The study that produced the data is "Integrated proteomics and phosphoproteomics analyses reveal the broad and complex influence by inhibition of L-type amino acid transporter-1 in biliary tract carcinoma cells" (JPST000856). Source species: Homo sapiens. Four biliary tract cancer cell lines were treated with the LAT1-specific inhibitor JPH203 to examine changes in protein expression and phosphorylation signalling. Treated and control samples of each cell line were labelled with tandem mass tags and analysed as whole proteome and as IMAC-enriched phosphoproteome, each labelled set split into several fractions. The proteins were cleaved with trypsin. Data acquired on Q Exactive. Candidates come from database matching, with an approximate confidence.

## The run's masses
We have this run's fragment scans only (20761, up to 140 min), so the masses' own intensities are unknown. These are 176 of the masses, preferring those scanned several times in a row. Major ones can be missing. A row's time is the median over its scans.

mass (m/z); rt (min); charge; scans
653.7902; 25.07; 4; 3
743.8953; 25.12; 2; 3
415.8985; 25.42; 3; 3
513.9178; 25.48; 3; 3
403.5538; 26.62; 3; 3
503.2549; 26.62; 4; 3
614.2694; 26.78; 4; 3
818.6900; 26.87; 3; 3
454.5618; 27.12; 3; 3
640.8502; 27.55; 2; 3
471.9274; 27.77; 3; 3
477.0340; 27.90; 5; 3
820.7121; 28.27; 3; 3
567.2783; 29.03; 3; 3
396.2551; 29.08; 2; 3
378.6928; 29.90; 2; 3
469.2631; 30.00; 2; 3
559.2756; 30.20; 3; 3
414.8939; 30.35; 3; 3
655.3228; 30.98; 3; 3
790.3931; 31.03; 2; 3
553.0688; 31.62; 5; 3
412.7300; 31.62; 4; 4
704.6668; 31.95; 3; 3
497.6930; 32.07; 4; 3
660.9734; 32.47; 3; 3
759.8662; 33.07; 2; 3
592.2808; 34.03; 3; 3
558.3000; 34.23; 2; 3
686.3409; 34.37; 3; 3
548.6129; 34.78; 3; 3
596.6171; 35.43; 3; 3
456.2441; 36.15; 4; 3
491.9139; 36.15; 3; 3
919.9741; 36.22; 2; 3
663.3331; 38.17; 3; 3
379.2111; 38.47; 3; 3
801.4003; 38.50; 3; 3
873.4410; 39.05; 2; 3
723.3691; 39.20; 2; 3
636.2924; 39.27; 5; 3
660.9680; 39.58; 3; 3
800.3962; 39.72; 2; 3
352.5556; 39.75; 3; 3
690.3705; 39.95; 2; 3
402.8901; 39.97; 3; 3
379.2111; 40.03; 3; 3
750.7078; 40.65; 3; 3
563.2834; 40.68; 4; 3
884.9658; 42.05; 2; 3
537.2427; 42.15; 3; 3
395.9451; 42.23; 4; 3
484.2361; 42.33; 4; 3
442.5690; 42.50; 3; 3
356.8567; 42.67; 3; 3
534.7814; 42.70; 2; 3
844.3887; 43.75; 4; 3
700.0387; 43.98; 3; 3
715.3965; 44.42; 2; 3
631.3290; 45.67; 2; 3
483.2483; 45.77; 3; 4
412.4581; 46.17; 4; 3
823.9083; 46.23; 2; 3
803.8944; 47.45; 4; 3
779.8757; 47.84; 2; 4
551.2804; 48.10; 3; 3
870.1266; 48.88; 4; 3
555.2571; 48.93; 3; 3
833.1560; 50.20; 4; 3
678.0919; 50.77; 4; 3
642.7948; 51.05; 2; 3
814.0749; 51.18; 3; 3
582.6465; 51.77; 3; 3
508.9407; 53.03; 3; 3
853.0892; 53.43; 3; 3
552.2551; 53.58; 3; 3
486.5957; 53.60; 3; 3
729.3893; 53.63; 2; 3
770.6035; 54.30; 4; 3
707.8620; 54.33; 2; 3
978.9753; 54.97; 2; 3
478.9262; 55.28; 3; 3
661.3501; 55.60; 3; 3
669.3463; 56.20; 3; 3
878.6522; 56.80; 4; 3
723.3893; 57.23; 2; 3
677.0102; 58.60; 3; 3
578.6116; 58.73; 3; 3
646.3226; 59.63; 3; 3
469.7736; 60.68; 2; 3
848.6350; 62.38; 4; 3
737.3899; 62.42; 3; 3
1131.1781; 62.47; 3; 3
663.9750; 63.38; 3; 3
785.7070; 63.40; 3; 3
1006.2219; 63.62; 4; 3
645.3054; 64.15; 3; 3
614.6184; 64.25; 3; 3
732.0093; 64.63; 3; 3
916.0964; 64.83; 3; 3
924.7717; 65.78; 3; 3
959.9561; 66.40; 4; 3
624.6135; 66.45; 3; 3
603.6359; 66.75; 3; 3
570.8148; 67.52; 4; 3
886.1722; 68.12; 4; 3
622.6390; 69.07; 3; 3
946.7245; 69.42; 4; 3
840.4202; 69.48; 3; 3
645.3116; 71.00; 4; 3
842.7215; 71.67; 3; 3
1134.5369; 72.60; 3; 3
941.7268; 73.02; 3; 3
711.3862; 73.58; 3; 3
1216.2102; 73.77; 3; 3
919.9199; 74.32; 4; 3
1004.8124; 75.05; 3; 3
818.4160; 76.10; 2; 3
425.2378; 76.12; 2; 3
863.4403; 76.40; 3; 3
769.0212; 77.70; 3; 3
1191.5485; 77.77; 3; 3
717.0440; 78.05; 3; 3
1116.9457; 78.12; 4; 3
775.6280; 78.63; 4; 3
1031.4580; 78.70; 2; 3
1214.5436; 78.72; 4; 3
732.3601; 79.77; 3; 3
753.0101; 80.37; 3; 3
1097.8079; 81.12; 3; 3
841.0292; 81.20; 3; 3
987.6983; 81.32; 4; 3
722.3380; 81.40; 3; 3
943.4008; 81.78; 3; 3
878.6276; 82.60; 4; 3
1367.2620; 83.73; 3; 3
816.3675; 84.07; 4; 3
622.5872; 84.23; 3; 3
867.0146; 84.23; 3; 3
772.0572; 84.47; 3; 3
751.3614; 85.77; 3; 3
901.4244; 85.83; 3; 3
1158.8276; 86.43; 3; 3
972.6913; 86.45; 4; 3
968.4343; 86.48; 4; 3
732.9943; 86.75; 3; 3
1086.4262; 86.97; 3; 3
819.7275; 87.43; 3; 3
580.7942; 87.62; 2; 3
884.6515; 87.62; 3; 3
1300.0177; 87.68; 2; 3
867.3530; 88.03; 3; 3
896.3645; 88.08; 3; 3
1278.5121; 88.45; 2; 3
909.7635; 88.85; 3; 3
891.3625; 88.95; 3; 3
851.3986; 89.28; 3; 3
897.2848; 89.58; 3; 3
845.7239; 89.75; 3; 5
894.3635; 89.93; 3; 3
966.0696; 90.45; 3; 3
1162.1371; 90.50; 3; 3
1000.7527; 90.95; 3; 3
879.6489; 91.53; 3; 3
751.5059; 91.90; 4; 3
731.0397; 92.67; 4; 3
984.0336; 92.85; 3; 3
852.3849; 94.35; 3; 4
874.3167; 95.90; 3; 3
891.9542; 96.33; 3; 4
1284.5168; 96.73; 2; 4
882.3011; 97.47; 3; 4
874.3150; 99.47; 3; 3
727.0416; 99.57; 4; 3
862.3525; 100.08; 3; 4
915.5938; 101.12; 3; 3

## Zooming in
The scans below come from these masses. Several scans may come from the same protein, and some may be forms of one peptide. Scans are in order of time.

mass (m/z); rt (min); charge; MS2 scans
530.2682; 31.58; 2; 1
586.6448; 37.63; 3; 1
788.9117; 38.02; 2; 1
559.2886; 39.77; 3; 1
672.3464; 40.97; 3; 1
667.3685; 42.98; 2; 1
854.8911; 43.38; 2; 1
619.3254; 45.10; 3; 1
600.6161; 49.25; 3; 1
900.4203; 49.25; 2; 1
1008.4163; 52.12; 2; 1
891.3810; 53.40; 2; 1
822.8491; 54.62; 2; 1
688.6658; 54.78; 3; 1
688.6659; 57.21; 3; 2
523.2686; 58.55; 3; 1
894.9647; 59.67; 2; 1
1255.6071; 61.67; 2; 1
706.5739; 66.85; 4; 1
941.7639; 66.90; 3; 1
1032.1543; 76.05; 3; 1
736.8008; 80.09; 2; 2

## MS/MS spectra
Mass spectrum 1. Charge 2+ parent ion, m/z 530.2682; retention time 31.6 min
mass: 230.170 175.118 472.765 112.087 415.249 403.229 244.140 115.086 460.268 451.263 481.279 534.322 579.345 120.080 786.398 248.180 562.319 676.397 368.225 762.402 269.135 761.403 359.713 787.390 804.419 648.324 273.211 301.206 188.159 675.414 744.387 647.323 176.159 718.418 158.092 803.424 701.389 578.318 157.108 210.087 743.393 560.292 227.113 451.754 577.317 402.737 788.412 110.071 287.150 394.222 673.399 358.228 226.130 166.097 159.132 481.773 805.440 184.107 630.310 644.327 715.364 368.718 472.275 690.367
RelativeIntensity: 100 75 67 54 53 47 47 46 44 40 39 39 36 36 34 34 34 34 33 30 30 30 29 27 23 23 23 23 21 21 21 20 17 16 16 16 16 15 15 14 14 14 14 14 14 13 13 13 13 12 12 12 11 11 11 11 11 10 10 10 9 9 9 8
Proposed peptide: (tmt)-AGGFRS(ph)R (prob. 99%)
From: Plectin (PLEC, Q15149)
Fragment matches:
immonium R-NH3	112.087
immonium F	120.080
y1-H2O	157.108
y1-NH3	158.092
y1	175.118
cleaved tag	230.170
y2-H3PO4	244.140
a1	273.211
b1	301.206
b2	358.228
b5^2	359.713
b6-H3PO4^2	394.222
b3	415.249
parent-H3PO4^2	481.279
a4	534.322
b4	562.319
b5-NH3	701.389
b5	718.418

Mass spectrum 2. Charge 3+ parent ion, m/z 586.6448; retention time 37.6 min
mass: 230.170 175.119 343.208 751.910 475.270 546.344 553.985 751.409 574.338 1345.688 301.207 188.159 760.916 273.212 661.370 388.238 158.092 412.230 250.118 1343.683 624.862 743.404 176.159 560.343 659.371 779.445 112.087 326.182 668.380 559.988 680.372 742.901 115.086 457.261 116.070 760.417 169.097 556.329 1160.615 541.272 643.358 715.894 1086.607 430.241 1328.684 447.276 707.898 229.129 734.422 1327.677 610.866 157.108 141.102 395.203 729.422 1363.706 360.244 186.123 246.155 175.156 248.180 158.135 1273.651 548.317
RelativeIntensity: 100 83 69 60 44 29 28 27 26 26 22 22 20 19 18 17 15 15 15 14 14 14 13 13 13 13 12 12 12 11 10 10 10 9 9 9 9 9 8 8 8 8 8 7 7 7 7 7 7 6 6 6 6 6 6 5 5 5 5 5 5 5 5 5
Proposed peptide: (tmt)-ASSVSTK(tmt)ES(ph)PAR (prob. 99%)
From: Treacle protein (TCOF1, Q13428)
Fragment matches:
immonium R-NH3	112.087
int. PA-CO	141.102
y1-H2O	157.108
y1-NH3	158.092
int. PA	169.097
y1	175.119
y2-NH3	229.129
cleaved tag	230.170
y2	246.155
a1	273.212
b1	301.207
y3-NH3	326.182
y3	343.208
a2	360.244
b2	388.238
y4-H3PO4	412.230
a3	447.276
b3-H2O	457.261
b3	475.270
y5-H3PO4	541.272
a4	546.344
parent-H3PO4^3	553.985
b4-H2O	556.329
b7^2	560.343
b4	574.338
b8^2	624.862
b5-H2O	643.358
b9-H3PO4^2	659.371
b5	661.370
y11-H3PO4^2	680.372
b10-H3PO4^2	707.898
y8-H3PO4	1086.607

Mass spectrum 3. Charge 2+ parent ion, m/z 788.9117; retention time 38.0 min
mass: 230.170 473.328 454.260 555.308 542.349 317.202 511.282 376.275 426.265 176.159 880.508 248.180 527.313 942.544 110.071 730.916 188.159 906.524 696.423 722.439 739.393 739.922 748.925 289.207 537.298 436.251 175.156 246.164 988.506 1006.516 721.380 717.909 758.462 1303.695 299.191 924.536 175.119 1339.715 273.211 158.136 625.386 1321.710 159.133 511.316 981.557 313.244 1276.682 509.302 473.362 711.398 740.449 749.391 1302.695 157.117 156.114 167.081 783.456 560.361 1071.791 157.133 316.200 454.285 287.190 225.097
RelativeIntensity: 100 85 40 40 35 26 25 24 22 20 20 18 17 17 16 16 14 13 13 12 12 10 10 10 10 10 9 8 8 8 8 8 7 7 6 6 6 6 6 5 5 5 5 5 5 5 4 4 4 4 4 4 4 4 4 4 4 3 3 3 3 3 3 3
Proposed peptide: (tmt)-SHTPS(ph)PTSPK(tmt) (prob. 35%); (tmt)-SHTPSPTS(ph)PK(tmt) (prob. 35%); (tmt)-SHTPSPT(ph)SPK(tmt) (prob. 20%); (tmt)-SHT(ph)PSPTSPK(tmt) (prob. 10%)
Positional isomers that this scan does not fully resolve.
From: Adenylyl cyclase-associated protein 2 (CAP2, P40123)
Fragment matches (top candidate):
immonium H	110.071
cleaved tag	230.170
a1	289.207
b1	317.202
y1	376.275
a2	426.265
b2-H2O	436.251
b2	454.260
y2	473.328
a3	527.313
b3-H2O	537.298
y3-H2O	542.349
b3	555.308
y3	560.361
b5-H3PO4	721.380
parent-H3PO4^2	739.922
y5-H2O	740.449
y5	758.462
y7-H3PO4	924.536
b8-H3PO4	1006.516

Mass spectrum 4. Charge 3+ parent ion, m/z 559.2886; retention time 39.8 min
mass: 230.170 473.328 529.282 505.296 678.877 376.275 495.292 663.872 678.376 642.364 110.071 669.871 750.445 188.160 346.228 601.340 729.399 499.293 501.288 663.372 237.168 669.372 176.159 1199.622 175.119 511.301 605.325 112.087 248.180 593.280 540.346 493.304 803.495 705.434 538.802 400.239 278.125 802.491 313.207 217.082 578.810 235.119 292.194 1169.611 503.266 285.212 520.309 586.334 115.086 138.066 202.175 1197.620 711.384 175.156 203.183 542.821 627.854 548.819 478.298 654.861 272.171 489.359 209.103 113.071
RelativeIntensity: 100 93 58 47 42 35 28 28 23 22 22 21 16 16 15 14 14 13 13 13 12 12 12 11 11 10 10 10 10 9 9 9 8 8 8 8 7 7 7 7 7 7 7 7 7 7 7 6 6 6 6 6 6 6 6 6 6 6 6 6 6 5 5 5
Proposed peptide: (tmt)-M(ox)SELS(ph)SSRPK(tmt) (prob. 90%)
From: Helicase-like transcription factor (HLTF, Q14527)
Fragment matches:
immonium R-NH3	112.087
cleaved tag	230.170
y2^2	237.168
y1	376.275
b2-CH4SO	400.239
y2	473.328
y7-H3PO4^2	493.304
b3-CH4SO	529.282
b3	593.280
y9-H3PO4^2	601.340
b4-CH4SO	642.364
y5	803.495

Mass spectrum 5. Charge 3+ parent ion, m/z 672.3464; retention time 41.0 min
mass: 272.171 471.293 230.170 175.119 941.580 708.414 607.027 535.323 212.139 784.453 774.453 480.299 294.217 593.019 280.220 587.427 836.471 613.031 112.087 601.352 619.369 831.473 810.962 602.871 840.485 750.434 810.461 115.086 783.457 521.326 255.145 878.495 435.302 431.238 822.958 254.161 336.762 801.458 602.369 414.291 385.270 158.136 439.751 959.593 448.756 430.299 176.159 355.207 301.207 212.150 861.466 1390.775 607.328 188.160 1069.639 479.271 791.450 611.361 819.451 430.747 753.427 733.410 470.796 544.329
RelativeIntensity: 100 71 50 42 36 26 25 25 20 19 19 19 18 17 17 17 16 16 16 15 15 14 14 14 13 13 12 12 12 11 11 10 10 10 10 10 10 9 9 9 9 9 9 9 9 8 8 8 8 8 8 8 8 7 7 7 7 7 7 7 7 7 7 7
Proposed peptide: (tmt)-K(tmt)LS(ph)GDQPAART(ph)PR (prob. 99%)
From: Treacle protein (TCOF1, Q13428)
Fragment matches:
immonium R-NH3	112.087
y1	175.119
cleaved tag	230.170
y2-H2O	254.161
y2-NH3	255.145
y2	272.171
b1^2	294.217
y3-H3PO4	355.207
b3-H3PO4^2	385.270
y8-H3PO4^2	439.751
b5-H3PO4^2	471.293
b6-H3PO4^2	535.323
b1	587.427
b8-H3PO4^2	619.369
y7-H3PO4	750.434
y8-H3PO4	878.495
b5-H3PO4	941.580
b6-H3PO4	1069.639

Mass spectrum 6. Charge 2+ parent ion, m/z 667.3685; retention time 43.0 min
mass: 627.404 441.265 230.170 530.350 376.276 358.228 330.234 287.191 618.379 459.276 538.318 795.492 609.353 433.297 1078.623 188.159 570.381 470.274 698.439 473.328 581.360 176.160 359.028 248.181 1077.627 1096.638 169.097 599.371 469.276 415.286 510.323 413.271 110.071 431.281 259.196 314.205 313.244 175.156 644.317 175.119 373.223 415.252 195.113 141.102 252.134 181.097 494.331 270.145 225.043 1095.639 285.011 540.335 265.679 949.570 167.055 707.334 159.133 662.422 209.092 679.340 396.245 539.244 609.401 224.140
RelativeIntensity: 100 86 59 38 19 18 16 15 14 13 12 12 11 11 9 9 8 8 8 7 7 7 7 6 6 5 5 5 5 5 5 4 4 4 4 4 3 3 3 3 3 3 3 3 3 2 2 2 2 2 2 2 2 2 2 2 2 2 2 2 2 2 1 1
Proposed peptide: (tmt)-GAT(ph)PAPPGK(tmt) (prob. 99%)
From: Treacle protein (TCOF1, Q13428)
Fragment matches:
int. PA-CO	141.102
int. PA	169.097
int. PP	195.113
cleaved tag	230.170
int. PPG	252.134
a1	259.196
b1	287.191
y4^2	314.205
a2	330.234
b2	358.228
y1	376.276
y2-H2O	415.286
y2	433.297
b3-H3PO4	441.265
y3	530.350
b4-H3PO4	538.318
b3	539.244
b5-H3PO4	609.353
parent-H3PO4^2	618.379
y4	627.404
a5	679.340
y5	698.439
b5	707.334
y6	795.492
y8-H3PO4	949.570

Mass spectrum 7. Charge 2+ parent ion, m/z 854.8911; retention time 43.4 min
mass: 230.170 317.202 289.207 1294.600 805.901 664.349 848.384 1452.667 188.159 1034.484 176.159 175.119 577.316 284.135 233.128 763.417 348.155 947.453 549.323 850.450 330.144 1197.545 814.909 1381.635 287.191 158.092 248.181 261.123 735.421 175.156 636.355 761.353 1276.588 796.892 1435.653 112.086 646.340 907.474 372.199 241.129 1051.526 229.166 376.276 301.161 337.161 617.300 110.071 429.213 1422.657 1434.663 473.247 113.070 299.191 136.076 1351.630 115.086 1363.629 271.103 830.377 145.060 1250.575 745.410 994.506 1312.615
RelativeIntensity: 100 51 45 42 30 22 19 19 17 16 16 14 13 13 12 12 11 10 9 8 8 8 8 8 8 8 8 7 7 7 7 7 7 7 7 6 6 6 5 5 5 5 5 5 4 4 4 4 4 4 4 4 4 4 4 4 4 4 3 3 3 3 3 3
Proposed peptide: (tmt)-SPYSVSGSGSTAGS(ph)R (prob. 98%)
From: Plectin (PLEC, Q15149)
Fragment matches:
immonium R-NH3	112.086
immonium Y	136.076
int. SG	145.060
y1-NH3	158.092
y1	175.119
cleaved tag	230.170
int. PY-CO	233.128
int. PY	261.123
a1	289.207
y3-H3PO4	301.161
b1	317.202
int. PYS-H2O	330.144
int. PYS	348.155
y4-H3PO4	372.199
y5-H3PO4	473.247
a3	549.323
b3	577.316
y7-H3PO4	617.300
a4	636.355
b4-H2O	646.340
b4	664.349
a5	735.421
b5-H2O	745.410
y9-H3PO4	761.353
b5	763.417
parent-H3PO4^2	805.901
y10-H3PO4	848.384
b6	850.450
b7	907.474
y11-H3PO4	947.453
b8	994.506
y12-H3PO4	1034.484
b9	1051.526
y13-H3PO4	1197.545
y14-H3PO4	1294.600

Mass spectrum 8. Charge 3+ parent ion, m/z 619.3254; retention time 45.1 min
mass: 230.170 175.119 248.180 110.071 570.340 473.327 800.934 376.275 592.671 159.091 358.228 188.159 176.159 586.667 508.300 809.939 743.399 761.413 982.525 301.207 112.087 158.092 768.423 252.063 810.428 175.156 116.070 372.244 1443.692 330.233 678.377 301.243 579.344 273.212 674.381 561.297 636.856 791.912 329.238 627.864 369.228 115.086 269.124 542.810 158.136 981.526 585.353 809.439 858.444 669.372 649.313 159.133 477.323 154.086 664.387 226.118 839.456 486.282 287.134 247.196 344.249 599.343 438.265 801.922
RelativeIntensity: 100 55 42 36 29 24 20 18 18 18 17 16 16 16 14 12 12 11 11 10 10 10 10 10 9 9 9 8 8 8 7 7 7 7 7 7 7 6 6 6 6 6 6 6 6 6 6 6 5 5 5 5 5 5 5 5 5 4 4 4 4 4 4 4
Proposed peptide: (tmt)-QQGK(tmt)DS(ph)LGTVER (prob. 99%)
From: Chromosome-associated kinesin KIF4A (KIF4A, O95239)
Fragment matches:
immonium R-NH3	112.087
y1-NH3	158.092
y1	175.119
cleaved tag	230.170
y2-NH3	287.134
a1	330.233
b1	358.228
b2	486.282
b5^2	508.300
b6-H3PO4^2	542.810
y5	561.297
parent-H3PO4^3	586.667
b8-H3PO4^2	627.864
y10-H3PO4^2	636.856
y6	674.381
y7-H3PO4	743.399

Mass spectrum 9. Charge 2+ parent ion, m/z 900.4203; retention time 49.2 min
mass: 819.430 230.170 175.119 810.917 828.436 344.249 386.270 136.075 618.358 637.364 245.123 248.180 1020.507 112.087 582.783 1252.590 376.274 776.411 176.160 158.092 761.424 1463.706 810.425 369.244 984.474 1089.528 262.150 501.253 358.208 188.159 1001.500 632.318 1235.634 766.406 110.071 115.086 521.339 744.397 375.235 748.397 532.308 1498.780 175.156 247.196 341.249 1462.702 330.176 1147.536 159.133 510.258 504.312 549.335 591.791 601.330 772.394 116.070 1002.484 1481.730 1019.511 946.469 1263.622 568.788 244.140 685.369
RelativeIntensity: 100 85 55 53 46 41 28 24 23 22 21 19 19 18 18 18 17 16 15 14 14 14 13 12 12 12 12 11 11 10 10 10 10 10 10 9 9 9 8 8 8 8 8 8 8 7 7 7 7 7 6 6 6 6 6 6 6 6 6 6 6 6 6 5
Proposed peptide: (tmt)-RYS(ph)GNM(ox)EYVISR (prob. 99%)
From: Serine/threonine-protein kinase LATS1 (LATS1, O95835)
Fragment matches:
immonium R-NH3	112.087
immonium Y	136.075
y1-NH3	158.092
y1	175.119
cleaved tag	230.170
y2-H2O	244.140
y2-NH3	245.123
y2	262.150
y3-NH3	358.208
y3	375.235
b1	386.270
a2	521.339
b2-NH3	532.308
b2	549.335
b3-H3PO4	618.358
y5	637.364
y6-H2O	748.397
y6	766.406
y9-CH4SO	1020.507

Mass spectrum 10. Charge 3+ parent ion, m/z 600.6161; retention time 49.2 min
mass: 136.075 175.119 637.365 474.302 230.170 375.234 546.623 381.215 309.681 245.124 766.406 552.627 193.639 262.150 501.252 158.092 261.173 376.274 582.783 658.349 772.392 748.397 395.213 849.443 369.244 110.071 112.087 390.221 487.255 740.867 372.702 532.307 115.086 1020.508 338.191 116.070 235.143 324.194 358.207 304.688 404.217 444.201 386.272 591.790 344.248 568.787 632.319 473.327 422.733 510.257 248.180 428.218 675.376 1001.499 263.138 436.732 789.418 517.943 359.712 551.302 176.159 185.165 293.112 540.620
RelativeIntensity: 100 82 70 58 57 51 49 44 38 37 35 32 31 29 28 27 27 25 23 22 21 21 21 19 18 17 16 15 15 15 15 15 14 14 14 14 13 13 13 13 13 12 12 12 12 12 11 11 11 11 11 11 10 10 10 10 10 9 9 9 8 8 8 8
The same neutral mass as scan 9, in a different charge state and at about the same time. The peaks in common include that scan's b1, y1, y2, y3, y5 and y6.
Proposed peptide: (tmt)-RYS(ph)GNM(ox)EYVISR (prob. 99%)
From: Serine/threonine-protein kinase LATS1 (LATS1, O95835)
Fragment matches:
immonium R-NH3	112.087
immonium Y	136.075
y1-NH3	158.092
y1	175.119
b1^2	193.639
cleaved tag	230.170
int. YV-CO	235.143
y2-NH3	245.124
y2	262.150
int. YV	263.138
int. EY	293.112
b3-H3PO4^2	309.681
b4-H3PO4^2	338.191
y3-NH3	358.207
y3	375.234
b1	386.272
b5-H3PO4^2	395.213
b5^2	444.201
y4	474.302
b2-NH3	532.307
y5	637.365
b4-H3PO4	675.376
y6-H2O	748.397
y6	766.406
b5-H3PO4	789.418
y7-CH4SO	849.443
y9-CH4SO	1020.508

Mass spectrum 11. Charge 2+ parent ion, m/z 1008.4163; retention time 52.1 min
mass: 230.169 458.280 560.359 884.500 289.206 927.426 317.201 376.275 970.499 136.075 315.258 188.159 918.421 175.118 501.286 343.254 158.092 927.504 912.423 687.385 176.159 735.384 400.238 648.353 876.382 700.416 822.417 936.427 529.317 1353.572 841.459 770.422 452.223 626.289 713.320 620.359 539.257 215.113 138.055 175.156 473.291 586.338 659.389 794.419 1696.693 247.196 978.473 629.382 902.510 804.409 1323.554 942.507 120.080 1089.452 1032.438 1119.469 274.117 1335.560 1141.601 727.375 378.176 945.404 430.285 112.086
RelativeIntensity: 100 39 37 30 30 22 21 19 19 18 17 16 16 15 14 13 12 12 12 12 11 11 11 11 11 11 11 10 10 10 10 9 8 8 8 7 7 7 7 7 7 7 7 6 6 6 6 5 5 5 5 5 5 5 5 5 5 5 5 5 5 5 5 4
Proposed peptide: (tmt)-SM(ox)TFSSSS(ph)YSSSGYGR (prob. 85%); (tmt)-SM(ox)TFSSS(ph)SYSSSGYGR (prob. 10%)
Positional isomers that this scan does not fully resolve.
From: Plectin (PLEC, Q15149)
Fragment matches (top candidate):
immonium R-NH3	112.086
immonium F	120.080
immonium Y	136.075
y1-NH3	158.092
y1	175.118
y2-NH3	215.113
cleaved tag	230.169
a1	289.206
b1	317.201
y3-NH3	378.176
b2-CH4SO	400.238
y4	452.223
b3-CH4SO	501.286
y5	539.257
y6	626.289
b4-CH4SO	648.353
y7	713.320
b5-CH4SO	735.384
b6-CH4SO	822.417
y8	876.382
y9-H3PO4	945.404
y10-H3PO4	1032.438
y11-H3PO4	1119.469
y13-H3PO4	1353.572

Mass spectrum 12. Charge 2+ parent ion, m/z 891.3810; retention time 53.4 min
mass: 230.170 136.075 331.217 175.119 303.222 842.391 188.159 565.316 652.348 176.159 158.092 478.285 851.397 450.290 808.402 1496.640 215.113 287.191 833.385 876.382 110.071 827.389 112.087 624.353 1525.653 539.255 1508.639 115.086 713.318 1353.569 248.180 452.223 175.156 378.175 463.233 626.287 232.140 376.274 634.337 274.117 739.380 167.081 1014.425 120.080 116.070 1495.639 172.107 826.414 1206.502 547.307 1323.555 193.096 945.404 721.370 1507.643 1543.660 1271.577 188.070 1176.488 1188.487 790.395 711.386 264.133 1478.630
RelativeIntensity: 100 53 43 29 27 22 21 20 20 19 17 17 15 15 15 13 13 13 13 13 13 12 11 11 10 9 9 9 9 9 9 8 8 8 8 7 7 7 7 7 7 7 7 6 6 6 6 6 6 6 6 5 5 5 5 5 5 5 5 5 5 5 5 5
Against scan 11, the neutral mass is about 234.07 Da lighter. Shared peaks include that scan's y1, y4, y5, y6, y7 and y8.
Proposed peptide: (tmt)-TFSSSS(ph)YSSSGYGR (prob. 95%)
From: Plectin (PLEC, Q15149)
Fragment matches:
immonium R-NH3	112.087
immonium F	120.080
immonium Y	136.075
y1-NH3	158.092
y1	175.119
y2-NH3	215.113
cleaved tag	230.170
y2	232.140
a1	303.222
b1	331.217
y3-NH3	378.175
a2	450.290
y4	452.223
b2	478.285
y5	539.255
b3-H2O	547.307
b3	565.316
a4	624.353
y6	626.287
b4-H2O	634.337
b4	652.348
a5	711.386
y7	713.318
b5-H2O	721.370
b5	739.380
b6-H3PO4	808.402
parent-H3PO4^2	842.391
y8	876.382
y9-H3PO4	945.404
y12-H3PO4	1206.502
y13-H3PO4	1353.569

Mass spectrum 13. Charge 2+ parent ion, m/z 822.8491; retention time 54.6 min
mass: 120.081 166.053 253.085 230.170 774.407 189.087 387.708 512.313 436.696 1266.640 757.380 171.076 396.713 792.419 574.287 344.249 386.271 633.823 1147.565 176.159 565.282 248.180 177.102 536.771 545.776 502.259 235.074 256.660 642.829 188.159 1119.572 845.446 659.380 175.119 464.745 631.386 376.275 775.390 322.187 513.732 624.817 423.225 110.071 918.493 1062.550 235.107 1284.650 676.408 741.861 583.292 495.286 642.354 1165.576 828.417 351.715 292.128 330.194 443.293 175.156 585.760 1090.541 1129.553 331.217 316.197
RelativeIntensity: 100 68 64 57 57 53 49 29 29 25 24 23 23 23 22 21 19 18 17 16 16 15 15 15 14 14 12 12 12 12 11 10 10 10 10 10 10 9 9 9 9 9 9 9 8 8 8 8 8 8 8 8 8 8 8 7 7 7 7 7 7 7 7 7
Proposed peptide: (tmt)-RGS(ph)FDATGSGFSM(ox) (prob. 99%)
From: Plectin (PLEC, Q15149)
Fragment matches:
immonium F	120.081
y1	166.053
y2-CH4SO	189.087
cleaved tag	230.170
y2-H2O	235.074
int. FS	235.107
y2	253.085
int. SGF	292.128
b1	386.271
b6-H3PO4^2	423.225
b2	443.293
b8-H3PO4^2	502.259
b3-H3PO4	512.313
b7-H2O^2	513.732
b9-H3PO4^2	545.776
b10-H3PO4^2	574.287
b9-H2O^2	585.760
b4-H3PO4	659.380
b5-H3PO4	774.407
b6-H3PO4	845.446
b9-H3PO4	1090.541
b10-H3PO4	1147.565

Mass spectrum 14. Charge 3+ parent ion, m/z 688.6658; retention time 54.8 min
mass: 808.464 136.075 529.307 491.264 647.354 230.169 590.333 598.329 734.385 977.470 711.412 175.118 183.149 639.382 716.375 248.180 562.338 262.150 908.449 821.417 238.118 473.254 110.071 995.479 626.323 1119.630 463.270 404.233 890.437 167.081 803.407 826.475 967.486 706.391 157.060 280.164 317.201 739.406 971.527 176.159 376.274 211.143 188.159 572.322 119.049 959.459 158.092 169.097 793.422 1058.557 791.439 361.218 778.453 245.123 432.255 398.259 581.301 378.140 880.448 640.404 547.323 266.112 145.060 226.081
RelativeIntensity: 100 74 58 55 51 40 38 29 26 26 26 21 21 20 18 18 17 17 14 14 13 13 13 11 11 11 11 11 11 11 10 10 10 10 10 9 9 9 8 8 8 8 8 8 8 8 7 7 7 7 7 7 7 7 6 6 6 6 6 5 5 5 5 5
Proposed peptide: (tmt)-SSSVGSSSSYPIS(ph)PAVSR (prob. 99%)
From: Plectin (PLEC, Q15149)
Fragment matches:
immonium Y	136.075
int. GS	145.060
y1-NH3	158.092
int. PA	169.097
y1	175.118
int. PI-CO	183.149
int. PI	211.143
cleaved tag	230.169
y2-NH3	245.123
y2	262.150
b1	317.201
y3	361.218
int. PIS(ph)	378.140
b2	404.233
y4	432.255
a3	463.270
b3-H2O	473.254
b3	491.264
y5	529.307
a4	562.338
b4-H2O	572.322
b4	590.333
y6-H3PO4	598.329
b5	647.354
a6	706.391
y7-H3PO4	711.412
b6-H2O	716.375
b6	734.385
a7	793.422
b7-H2O	803.407
y8-H3PO4	808.464
b7	821.417
b8-H2O	890.437
b8	908.449
a9	967.486
y9-H3PO4	971.527
b9-H2O	977.470
b9	995.479
y10-H3PO4	1058.557

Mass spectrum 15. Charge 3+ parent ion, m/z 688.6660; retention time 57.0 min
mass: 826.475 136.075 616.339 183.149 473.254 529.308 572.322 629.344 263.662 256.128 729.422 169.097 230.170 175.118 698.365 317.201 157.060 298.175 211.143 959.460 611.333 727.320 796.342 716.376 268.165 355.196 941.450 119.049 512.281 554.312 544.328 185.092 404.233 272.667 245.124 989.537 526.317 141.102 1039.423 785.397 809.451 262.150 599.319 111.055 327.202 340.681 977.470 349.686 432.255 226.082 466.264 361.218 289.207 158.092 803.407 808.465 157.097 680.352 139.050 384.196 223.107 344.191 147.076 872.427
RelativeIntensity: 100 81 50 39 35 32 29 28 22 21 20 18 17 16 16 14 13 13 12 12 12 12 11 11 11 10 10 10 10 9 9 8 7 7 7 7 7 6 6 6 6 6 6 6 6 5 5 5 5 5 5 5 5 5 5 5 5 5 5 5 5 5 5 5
Same precursor as scan 14, but 2 min later. A modification may sit on another residue here, which would move the fragments between the two sites. Recurring here: that scan's b1, b2, y1, y2, y3, y4 and y5.
Proposed peptide: (tmt)-SSS(ph)VGSSSSYPISPAVSR (prob. 95%)
From: Plectin (PLEC, Q15149)
Fragment matches:
immonium Y	136.075
int. PA-CO	141.102
int. VG	157.097
y1-NH3	158.092
int. PA	169.097
y1	175.118
int. PI-CO	183.149
int. SP	185.092
int. PI	211.143
cleaved tag	230.170
y2-NH3	245.124
int. SPA	256.128
y2	262.150
int. PAV	268.165
a1	289.207
int. PIS	298.175
b1	317.201
y3-NH3	344.191
int. SPAV	355.196
y3	361.218
b2	404.233
y4	432.255
int. PISPA	466.264
b3-H3PO4	473.254
y5-NH3	512.281
y5	529.308
b4-H3PO4	572.322
y6-NH3	599.319
y6	616.339
b5-H3PO4	629.344
b6-H3PO4	716.376
b5	727.320
y7	729.422
b6-H2O	796.342
b7-H3PO4	803.407
y8-H2O	808.465
y8-NH3	809.451
y8	826.475
b9-H3PO4	977.470
y9	989.537

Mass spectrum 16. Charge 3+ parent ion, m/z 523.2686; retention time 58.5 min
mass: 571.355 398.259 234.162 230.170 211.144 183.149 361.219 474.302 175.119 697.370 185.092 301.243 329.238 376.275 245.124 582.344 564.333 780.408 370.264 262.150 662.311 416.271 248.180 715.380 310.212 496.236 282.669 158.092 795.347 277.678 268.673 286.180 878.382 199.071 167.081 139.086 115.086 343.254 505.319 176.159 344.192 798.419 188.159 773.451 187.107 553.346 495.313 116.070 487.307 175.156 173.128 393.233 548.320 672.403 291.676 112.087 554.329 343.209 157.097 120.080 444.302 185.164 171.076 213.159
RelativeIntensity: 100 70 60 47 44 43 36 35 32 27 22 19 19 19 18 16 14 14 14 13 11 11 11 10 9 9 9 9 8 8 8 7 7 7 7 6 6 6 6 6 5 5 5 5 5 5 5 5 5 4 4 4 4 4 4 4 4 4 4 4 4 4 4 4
Proposed peptide: (tmt)-VS(ph)PSDTTPLVSR (prob. 98%)
From: Chromodomain-helicase-DNA-binding protein 8 (CHD8, Q9HCK8)
Fragment matches:
immonium R-NH3	112.087
int. PS-CO	157.097
y1-NH3	158.092
int. PS-H2O	167.081
y1	175.119
int. PL-CO	183.149
int. PS	185.092
int. LV-CO	185.164
int. VS	187.107
int. PL	211.144
int. LV	213.159
cleaved tag	230.170
y2-NH3	245.124
y2	262.150
y5^2	286.180
a1	301.243
int. PLV	310.212
b1	329.238
y3-H2O	343.209
y3-NH3	344.192
y3	361.219
b2-H3PO4	398.259
y4	474.302
b3-H3PO4	495.313
b2	496.236
y5-H2O	553.346
y5-NH3	554.329
y5	571.355
b4-H3PO4	582.344
b4-H2O	662.311
y6	672.403
b5-H3PO4	697.370
y7	773.451
b5	795.347
b6-H3PO4	798.419
b6-H2O	878.382

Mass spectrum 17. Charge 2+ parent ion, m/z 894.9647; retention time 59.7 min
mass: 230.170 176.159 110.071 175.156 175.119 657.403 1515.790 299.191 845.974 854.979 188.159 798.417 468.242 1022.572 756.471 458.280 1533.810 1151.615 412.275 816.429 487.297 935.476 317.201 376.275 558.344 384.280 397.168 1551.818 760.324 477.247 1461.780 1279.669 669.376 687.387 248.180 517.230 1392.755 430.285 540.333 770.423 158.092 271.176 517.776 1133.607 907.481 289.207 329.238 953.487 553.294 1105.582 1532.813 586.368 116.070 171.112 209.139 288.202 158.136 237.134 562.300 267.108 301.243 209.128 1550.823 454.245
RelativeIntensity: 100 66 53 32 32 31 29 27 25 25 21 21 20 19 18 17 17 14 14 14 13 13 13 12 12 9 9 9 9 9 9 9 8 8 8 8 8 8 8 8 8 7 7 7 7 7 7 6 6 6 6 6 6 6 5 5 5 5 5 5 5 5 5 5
Proposed peptide: (tmt)-S(ph)LQEEHVAVAQLR (prob. 99%)
From: Plectin (PLEC, Q15149)
Fragment matches:
immonium H	110.071
y1-NH3	158.092
int. VA	171.112
y1	175.119
int. HV-CO	209.139
cleaved tag	230.170
int. HV	237.134
int. EH	267.108
y2-NH3	271.176
y2	288.202
b1	397.168
b2-H3PO4	412.275
b6-H3PO4^2	468.242
y4	487.297
b6^2	517.230
b7-H3PO4^2	517.776
b3-H3PO4	540.333
b8-H3PO4^2	553.294
y5	586.368
y6	657.403
b4-H3PO4	669.376
y7	756.471
b5-H3PO4	798.417
parent-H3PO4^2	845.974
b6-H3PO4	935.476
y9	1022.572
b8-H3PO4	1105.582
y10-H2O	1133.607
y10	1151.615
y11	1279.669
y12	1392.755

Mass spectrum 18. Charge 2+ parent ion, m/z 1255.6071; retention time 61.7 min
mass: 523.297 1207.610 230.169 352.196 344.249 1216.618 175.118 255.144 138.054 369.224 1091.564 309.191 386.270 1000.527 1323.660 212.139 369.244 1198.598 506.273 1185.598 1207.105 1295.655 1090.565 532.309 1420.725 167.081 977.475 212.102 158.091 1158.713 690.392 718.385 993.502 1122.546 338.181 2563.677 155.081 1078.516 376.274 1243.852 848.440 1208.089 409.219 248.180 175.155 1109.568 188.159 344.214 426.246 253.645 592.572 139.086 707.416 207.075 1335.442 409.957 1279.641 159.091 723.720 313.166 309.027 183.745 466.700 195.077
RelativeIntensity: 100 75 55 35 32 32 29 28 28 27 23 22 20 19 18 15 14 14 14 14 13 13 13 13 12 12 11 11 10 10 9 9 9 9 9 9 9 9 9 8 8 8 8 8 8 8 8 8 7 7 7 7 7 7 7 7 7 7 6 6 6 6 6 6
Proposed peptide: (tmt)-RYWEEETVPTTAGAS(ph)PGPPR (prob. 70%); (tmt)-RYWEEETVPTT(ph)AGASPGPPR (prob. 10%); (tmt)-RYWEEETVPT(ph)TAGASPGPPR (prob. 5%)
Positional isomers that this scan does not fully resolve.
From: WD repeat-containing protein 46 (WDR46, O15213)
Fragment matches (top candidate):
y1-NH3	158.091
immonium W	159.091
y1	175.118
cleaved tag	230.169
y2-NH3	255.144
y3-NH3	352.196
y3	369.224
b1	386.270
y4-NH3	409.219
y4	426.246
y5-NH3	506.273
y5	523.297
b2-NH3	532.309
a3	707.416
b3-NH3	718.385
b5	993.502
y12-H3PO4	1090.565
b6	1122.546

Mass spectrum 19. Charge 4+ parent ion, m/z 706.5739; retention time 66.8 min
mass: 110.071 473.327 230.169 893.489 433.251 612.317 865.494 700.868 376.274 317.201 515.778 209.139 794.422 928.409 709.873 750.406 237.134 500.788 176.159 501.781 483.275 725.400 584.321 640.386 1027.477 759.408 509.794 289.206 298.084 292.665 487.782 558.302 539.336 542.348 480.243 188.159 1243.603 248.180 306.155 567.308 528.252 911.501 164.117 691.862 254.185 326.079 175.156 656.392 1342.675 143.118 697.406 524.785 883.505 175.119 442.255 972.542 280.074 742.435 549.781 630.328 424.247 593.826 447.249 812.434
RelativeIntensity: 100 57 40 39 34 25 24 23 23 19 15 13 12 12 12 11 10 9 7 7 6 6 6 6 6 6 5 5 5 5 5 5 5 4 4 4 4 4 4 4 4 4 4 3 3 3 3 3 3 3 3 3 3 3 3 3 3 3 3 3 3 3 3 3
Proposed peptide: (tmt)-SPS(ph)EIS(ph)VHVGIDDTSRNS(ph)PK(tmt) (prob. 65%)
From: Copper-transporting ATPase 1 (ATP7A, Q04656), if the peptide is right
Fragment matches:
immonium H	110.071
int. VH-CO	209.139
cleaved tag	230.169
int. VH	237.134
a1	289.206
b1	317.201
y1	376.274
y2	473.327
b3-H3PO4	483.275
y7-H3PO4^2	500.788
y3-H3PO4	542.348
y7^2	549.781
y8-H3PO4^2	558.302
b4-H3PO4	612.317
y4-H3PO4	656.392
y11-H3PO4^2	700.868
b5-H3PO4	725.400
y12-H3PO4^2	750.406

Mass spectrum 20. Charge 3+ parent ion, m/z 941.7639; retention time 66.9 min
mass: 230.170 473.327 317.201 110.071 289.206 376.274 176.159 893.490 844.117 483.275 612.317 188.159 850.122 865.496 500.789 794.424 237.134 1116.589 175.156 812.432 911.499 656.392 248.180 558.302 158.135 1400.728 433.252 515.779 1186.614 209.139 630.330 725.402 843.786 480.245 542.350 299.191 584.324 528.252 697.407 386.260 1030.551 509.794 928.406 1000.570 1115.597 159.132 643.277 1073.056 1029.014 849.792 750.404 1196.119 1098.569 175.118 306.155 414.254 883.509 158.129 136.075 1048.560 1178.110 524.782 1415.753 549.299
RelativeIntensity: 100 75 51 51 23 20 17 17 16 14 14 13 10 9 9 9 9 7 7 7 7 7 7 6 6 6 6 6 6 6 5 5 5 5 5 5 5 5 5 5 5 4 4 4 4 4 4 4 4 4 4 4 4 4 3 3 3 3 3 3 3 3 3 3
Proposed peptide: (tmt)-SPS(ph)EIS(ph)VHVGIDDTSRNS(ph)PK(tmt) (prob. 40%)
From: Copper-transporting ATPase 1 (ATP7A, Q04656), if the peptide is right
Fragment matches:
immonium H	110.071
int. VH-CO	209.139
cleaved tag	230.170
int. VH	237.134
a1	289.206
b1	317.201
y1	376.274
a2	386.260
b2	414.254
y2	473.327
b3-H3PO4	483.275
y7-H3PO4^2	500.789
y3-H3PO4	542.350
y8-H3PO4^2	558.302
b4-H3PO4	612.317
y4-H3PO4	656.392
b5-H3PO4	725.402
y12-H3PO4^2	750.404
y7-H3PO4	1000.570
y8-H3PO4	1115.597
y11-H3PO4	1400.728

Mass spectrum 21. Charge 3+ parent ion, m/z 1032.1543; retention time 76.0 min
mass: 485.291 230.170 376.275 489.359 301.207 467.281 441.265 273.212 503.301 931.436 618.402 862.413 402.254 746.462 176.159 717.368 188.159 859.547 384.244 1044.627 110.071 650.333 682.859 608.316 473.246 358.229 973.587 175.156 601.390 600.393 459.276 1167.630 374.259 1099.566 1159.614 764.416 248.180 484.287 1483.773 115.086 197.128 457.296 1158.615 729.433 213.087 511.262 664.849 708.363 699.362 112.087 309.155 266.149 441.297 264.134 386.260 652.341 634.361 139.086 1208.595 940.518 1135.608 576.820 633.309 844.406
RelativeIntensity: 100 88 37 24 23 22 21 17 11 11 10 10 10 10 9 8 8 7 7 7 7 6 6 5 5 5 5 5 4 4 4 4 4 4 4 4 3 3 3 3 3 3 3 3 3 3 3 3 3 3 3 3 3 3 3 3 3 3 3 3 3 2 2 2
Proposed peptide: unassigned

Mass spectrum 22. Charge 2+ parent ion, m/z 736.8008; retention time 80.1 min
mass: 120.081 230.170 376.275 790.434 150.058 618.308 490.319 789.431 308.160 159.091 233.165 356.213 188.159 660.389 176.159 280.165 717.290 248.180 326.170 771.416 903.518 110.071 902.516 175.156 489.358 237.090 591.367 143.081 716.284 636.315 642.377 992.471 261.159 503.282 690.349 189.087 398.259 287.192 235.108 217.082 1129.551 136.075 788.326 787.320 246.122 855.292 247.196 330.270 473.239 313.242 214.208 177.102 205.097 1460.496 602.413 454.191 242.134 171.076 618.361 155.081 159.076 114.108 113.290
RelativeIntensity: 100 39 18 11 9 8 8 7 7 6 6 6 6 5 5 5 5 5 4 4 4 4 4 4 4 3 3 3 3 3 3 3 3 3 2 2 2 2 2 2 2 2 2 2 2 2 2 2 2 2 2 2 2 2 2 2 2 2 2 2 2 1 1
Proposed peptide: (tmt)-GS(ph)FDATGSGFSM (prob. 85%)
From: Plectin (PLEC, Q15149)
Fragment matches:
immonium F	120.081
y1	150.058
cleaved tag	230.170
y2	237.090
b1	287.192
b2-H3PO4	356.213
b2	454.191
b3-H3PO4	503.282
b4-H3PO4	618.308
b4	716.284
b5	787.320
b5 13C	788.326

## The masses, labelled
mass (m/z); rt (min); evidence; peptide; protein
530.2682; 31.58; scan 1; (tmt)-AGGFRS(ph)R; PLEC
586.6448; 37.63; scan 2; (tmt)-ASSVSTK(tmt)ES(ph)PAR; TCOF1
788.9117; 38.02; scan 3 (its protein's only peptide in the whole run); (tmt)-SHTPS(ph)PTSPK(tmt) (site uncertain); CAP2 (rests on one peptide)
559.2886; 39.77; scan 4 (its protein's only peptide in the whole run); (tmt)-M(ox)SELS(ph)SSRPK(tmt); HLTF (rests on one peptide)
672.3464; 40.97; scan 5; (tmt)-K(tmt)LS(ph)GDQPAART(ph)PR; TCOF1
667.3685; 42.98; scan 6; (tmt)-GAT(ph)PAPPGK(tmt); TCOF1
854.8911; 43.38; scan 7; (tmt)-SPYSVSGSGSTAGS(ph)R; PLEC
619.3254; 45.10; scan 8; (tmt)-QQGK(tmt)DS(ph)LGTVER; KIF4A
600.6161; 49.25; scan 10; (tmt)-RYS(ph)GNM(ox)EYVISR; LATS1
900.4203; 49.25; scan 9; (tmt)-RYS(ph)GNM(ox)EYVISR; LATS1
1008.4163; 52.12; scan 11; (tmt)-SM(ox)TFSSSS(ph)YSSSGYGR (site uncertain); PLEC
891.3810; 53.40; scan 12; (tmt)-TFSSSS(ph)YSSSGYGR; PLEC
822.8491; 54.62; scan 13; (tmt)-RGS(ph)FDATGSGFSM(ox); PLEC
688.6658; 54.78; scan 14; (tmt)-SSSVGSSSSYPIS(ph)PAVSR; PLEC
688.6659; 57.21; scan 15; (tmt)-SSS(ph)VGSSSSYPISPAVSR; PLEC
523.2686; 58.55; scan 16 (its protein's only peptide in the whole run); (tmt)-VS(ph)PSDTTPLVSR; CHD8 (rests on one peptide)
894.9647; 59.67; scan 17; (tmt)-S(ph)LQEEHVAVAQLR; PLEC
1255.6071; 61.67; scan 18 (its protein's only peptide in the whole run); (tmt)-RYWEEETVPTTAGAS(ph)PGPPR (site uncertain); WDR46 (rests on one peptide)
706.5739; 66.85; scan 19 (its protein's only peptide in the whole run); (tmt)-SPS(ph)EIS(ph)VHVGIDDTSRNS(ph)PK(tmt) (uncertain); ATP7A, if the peptide is right (rests on one peptide)
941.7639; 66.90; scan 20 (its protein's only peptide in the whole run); (tmt)-SPS(ph)EIS(ph)VHVGIDDTSRNS(ph)PK(tmt) (only a guess); ATP7A, if the peptide is right (rests on one peptide)
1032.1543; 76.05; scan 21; unassigned; -
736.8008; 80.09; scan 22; (tmt)-GS(ph)FDATGSGFSM; PLEC

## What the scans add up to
- Scans 1, 7, 11, 12, 13, 14, 15, 17 and 22: 8 peptides of Plectin (PLEC, Q15149). These scans cover residues 1732-1744, 4377-4401, 4613-4627 and 4640-4666 of its 4684 residues.
- Scans 2, 5 and 6: 3 peptides of Treacle protein (TCOF1, Q13428). These scans cover residues 225-236, 314-322 and 1348-1360 of its 1488 residues.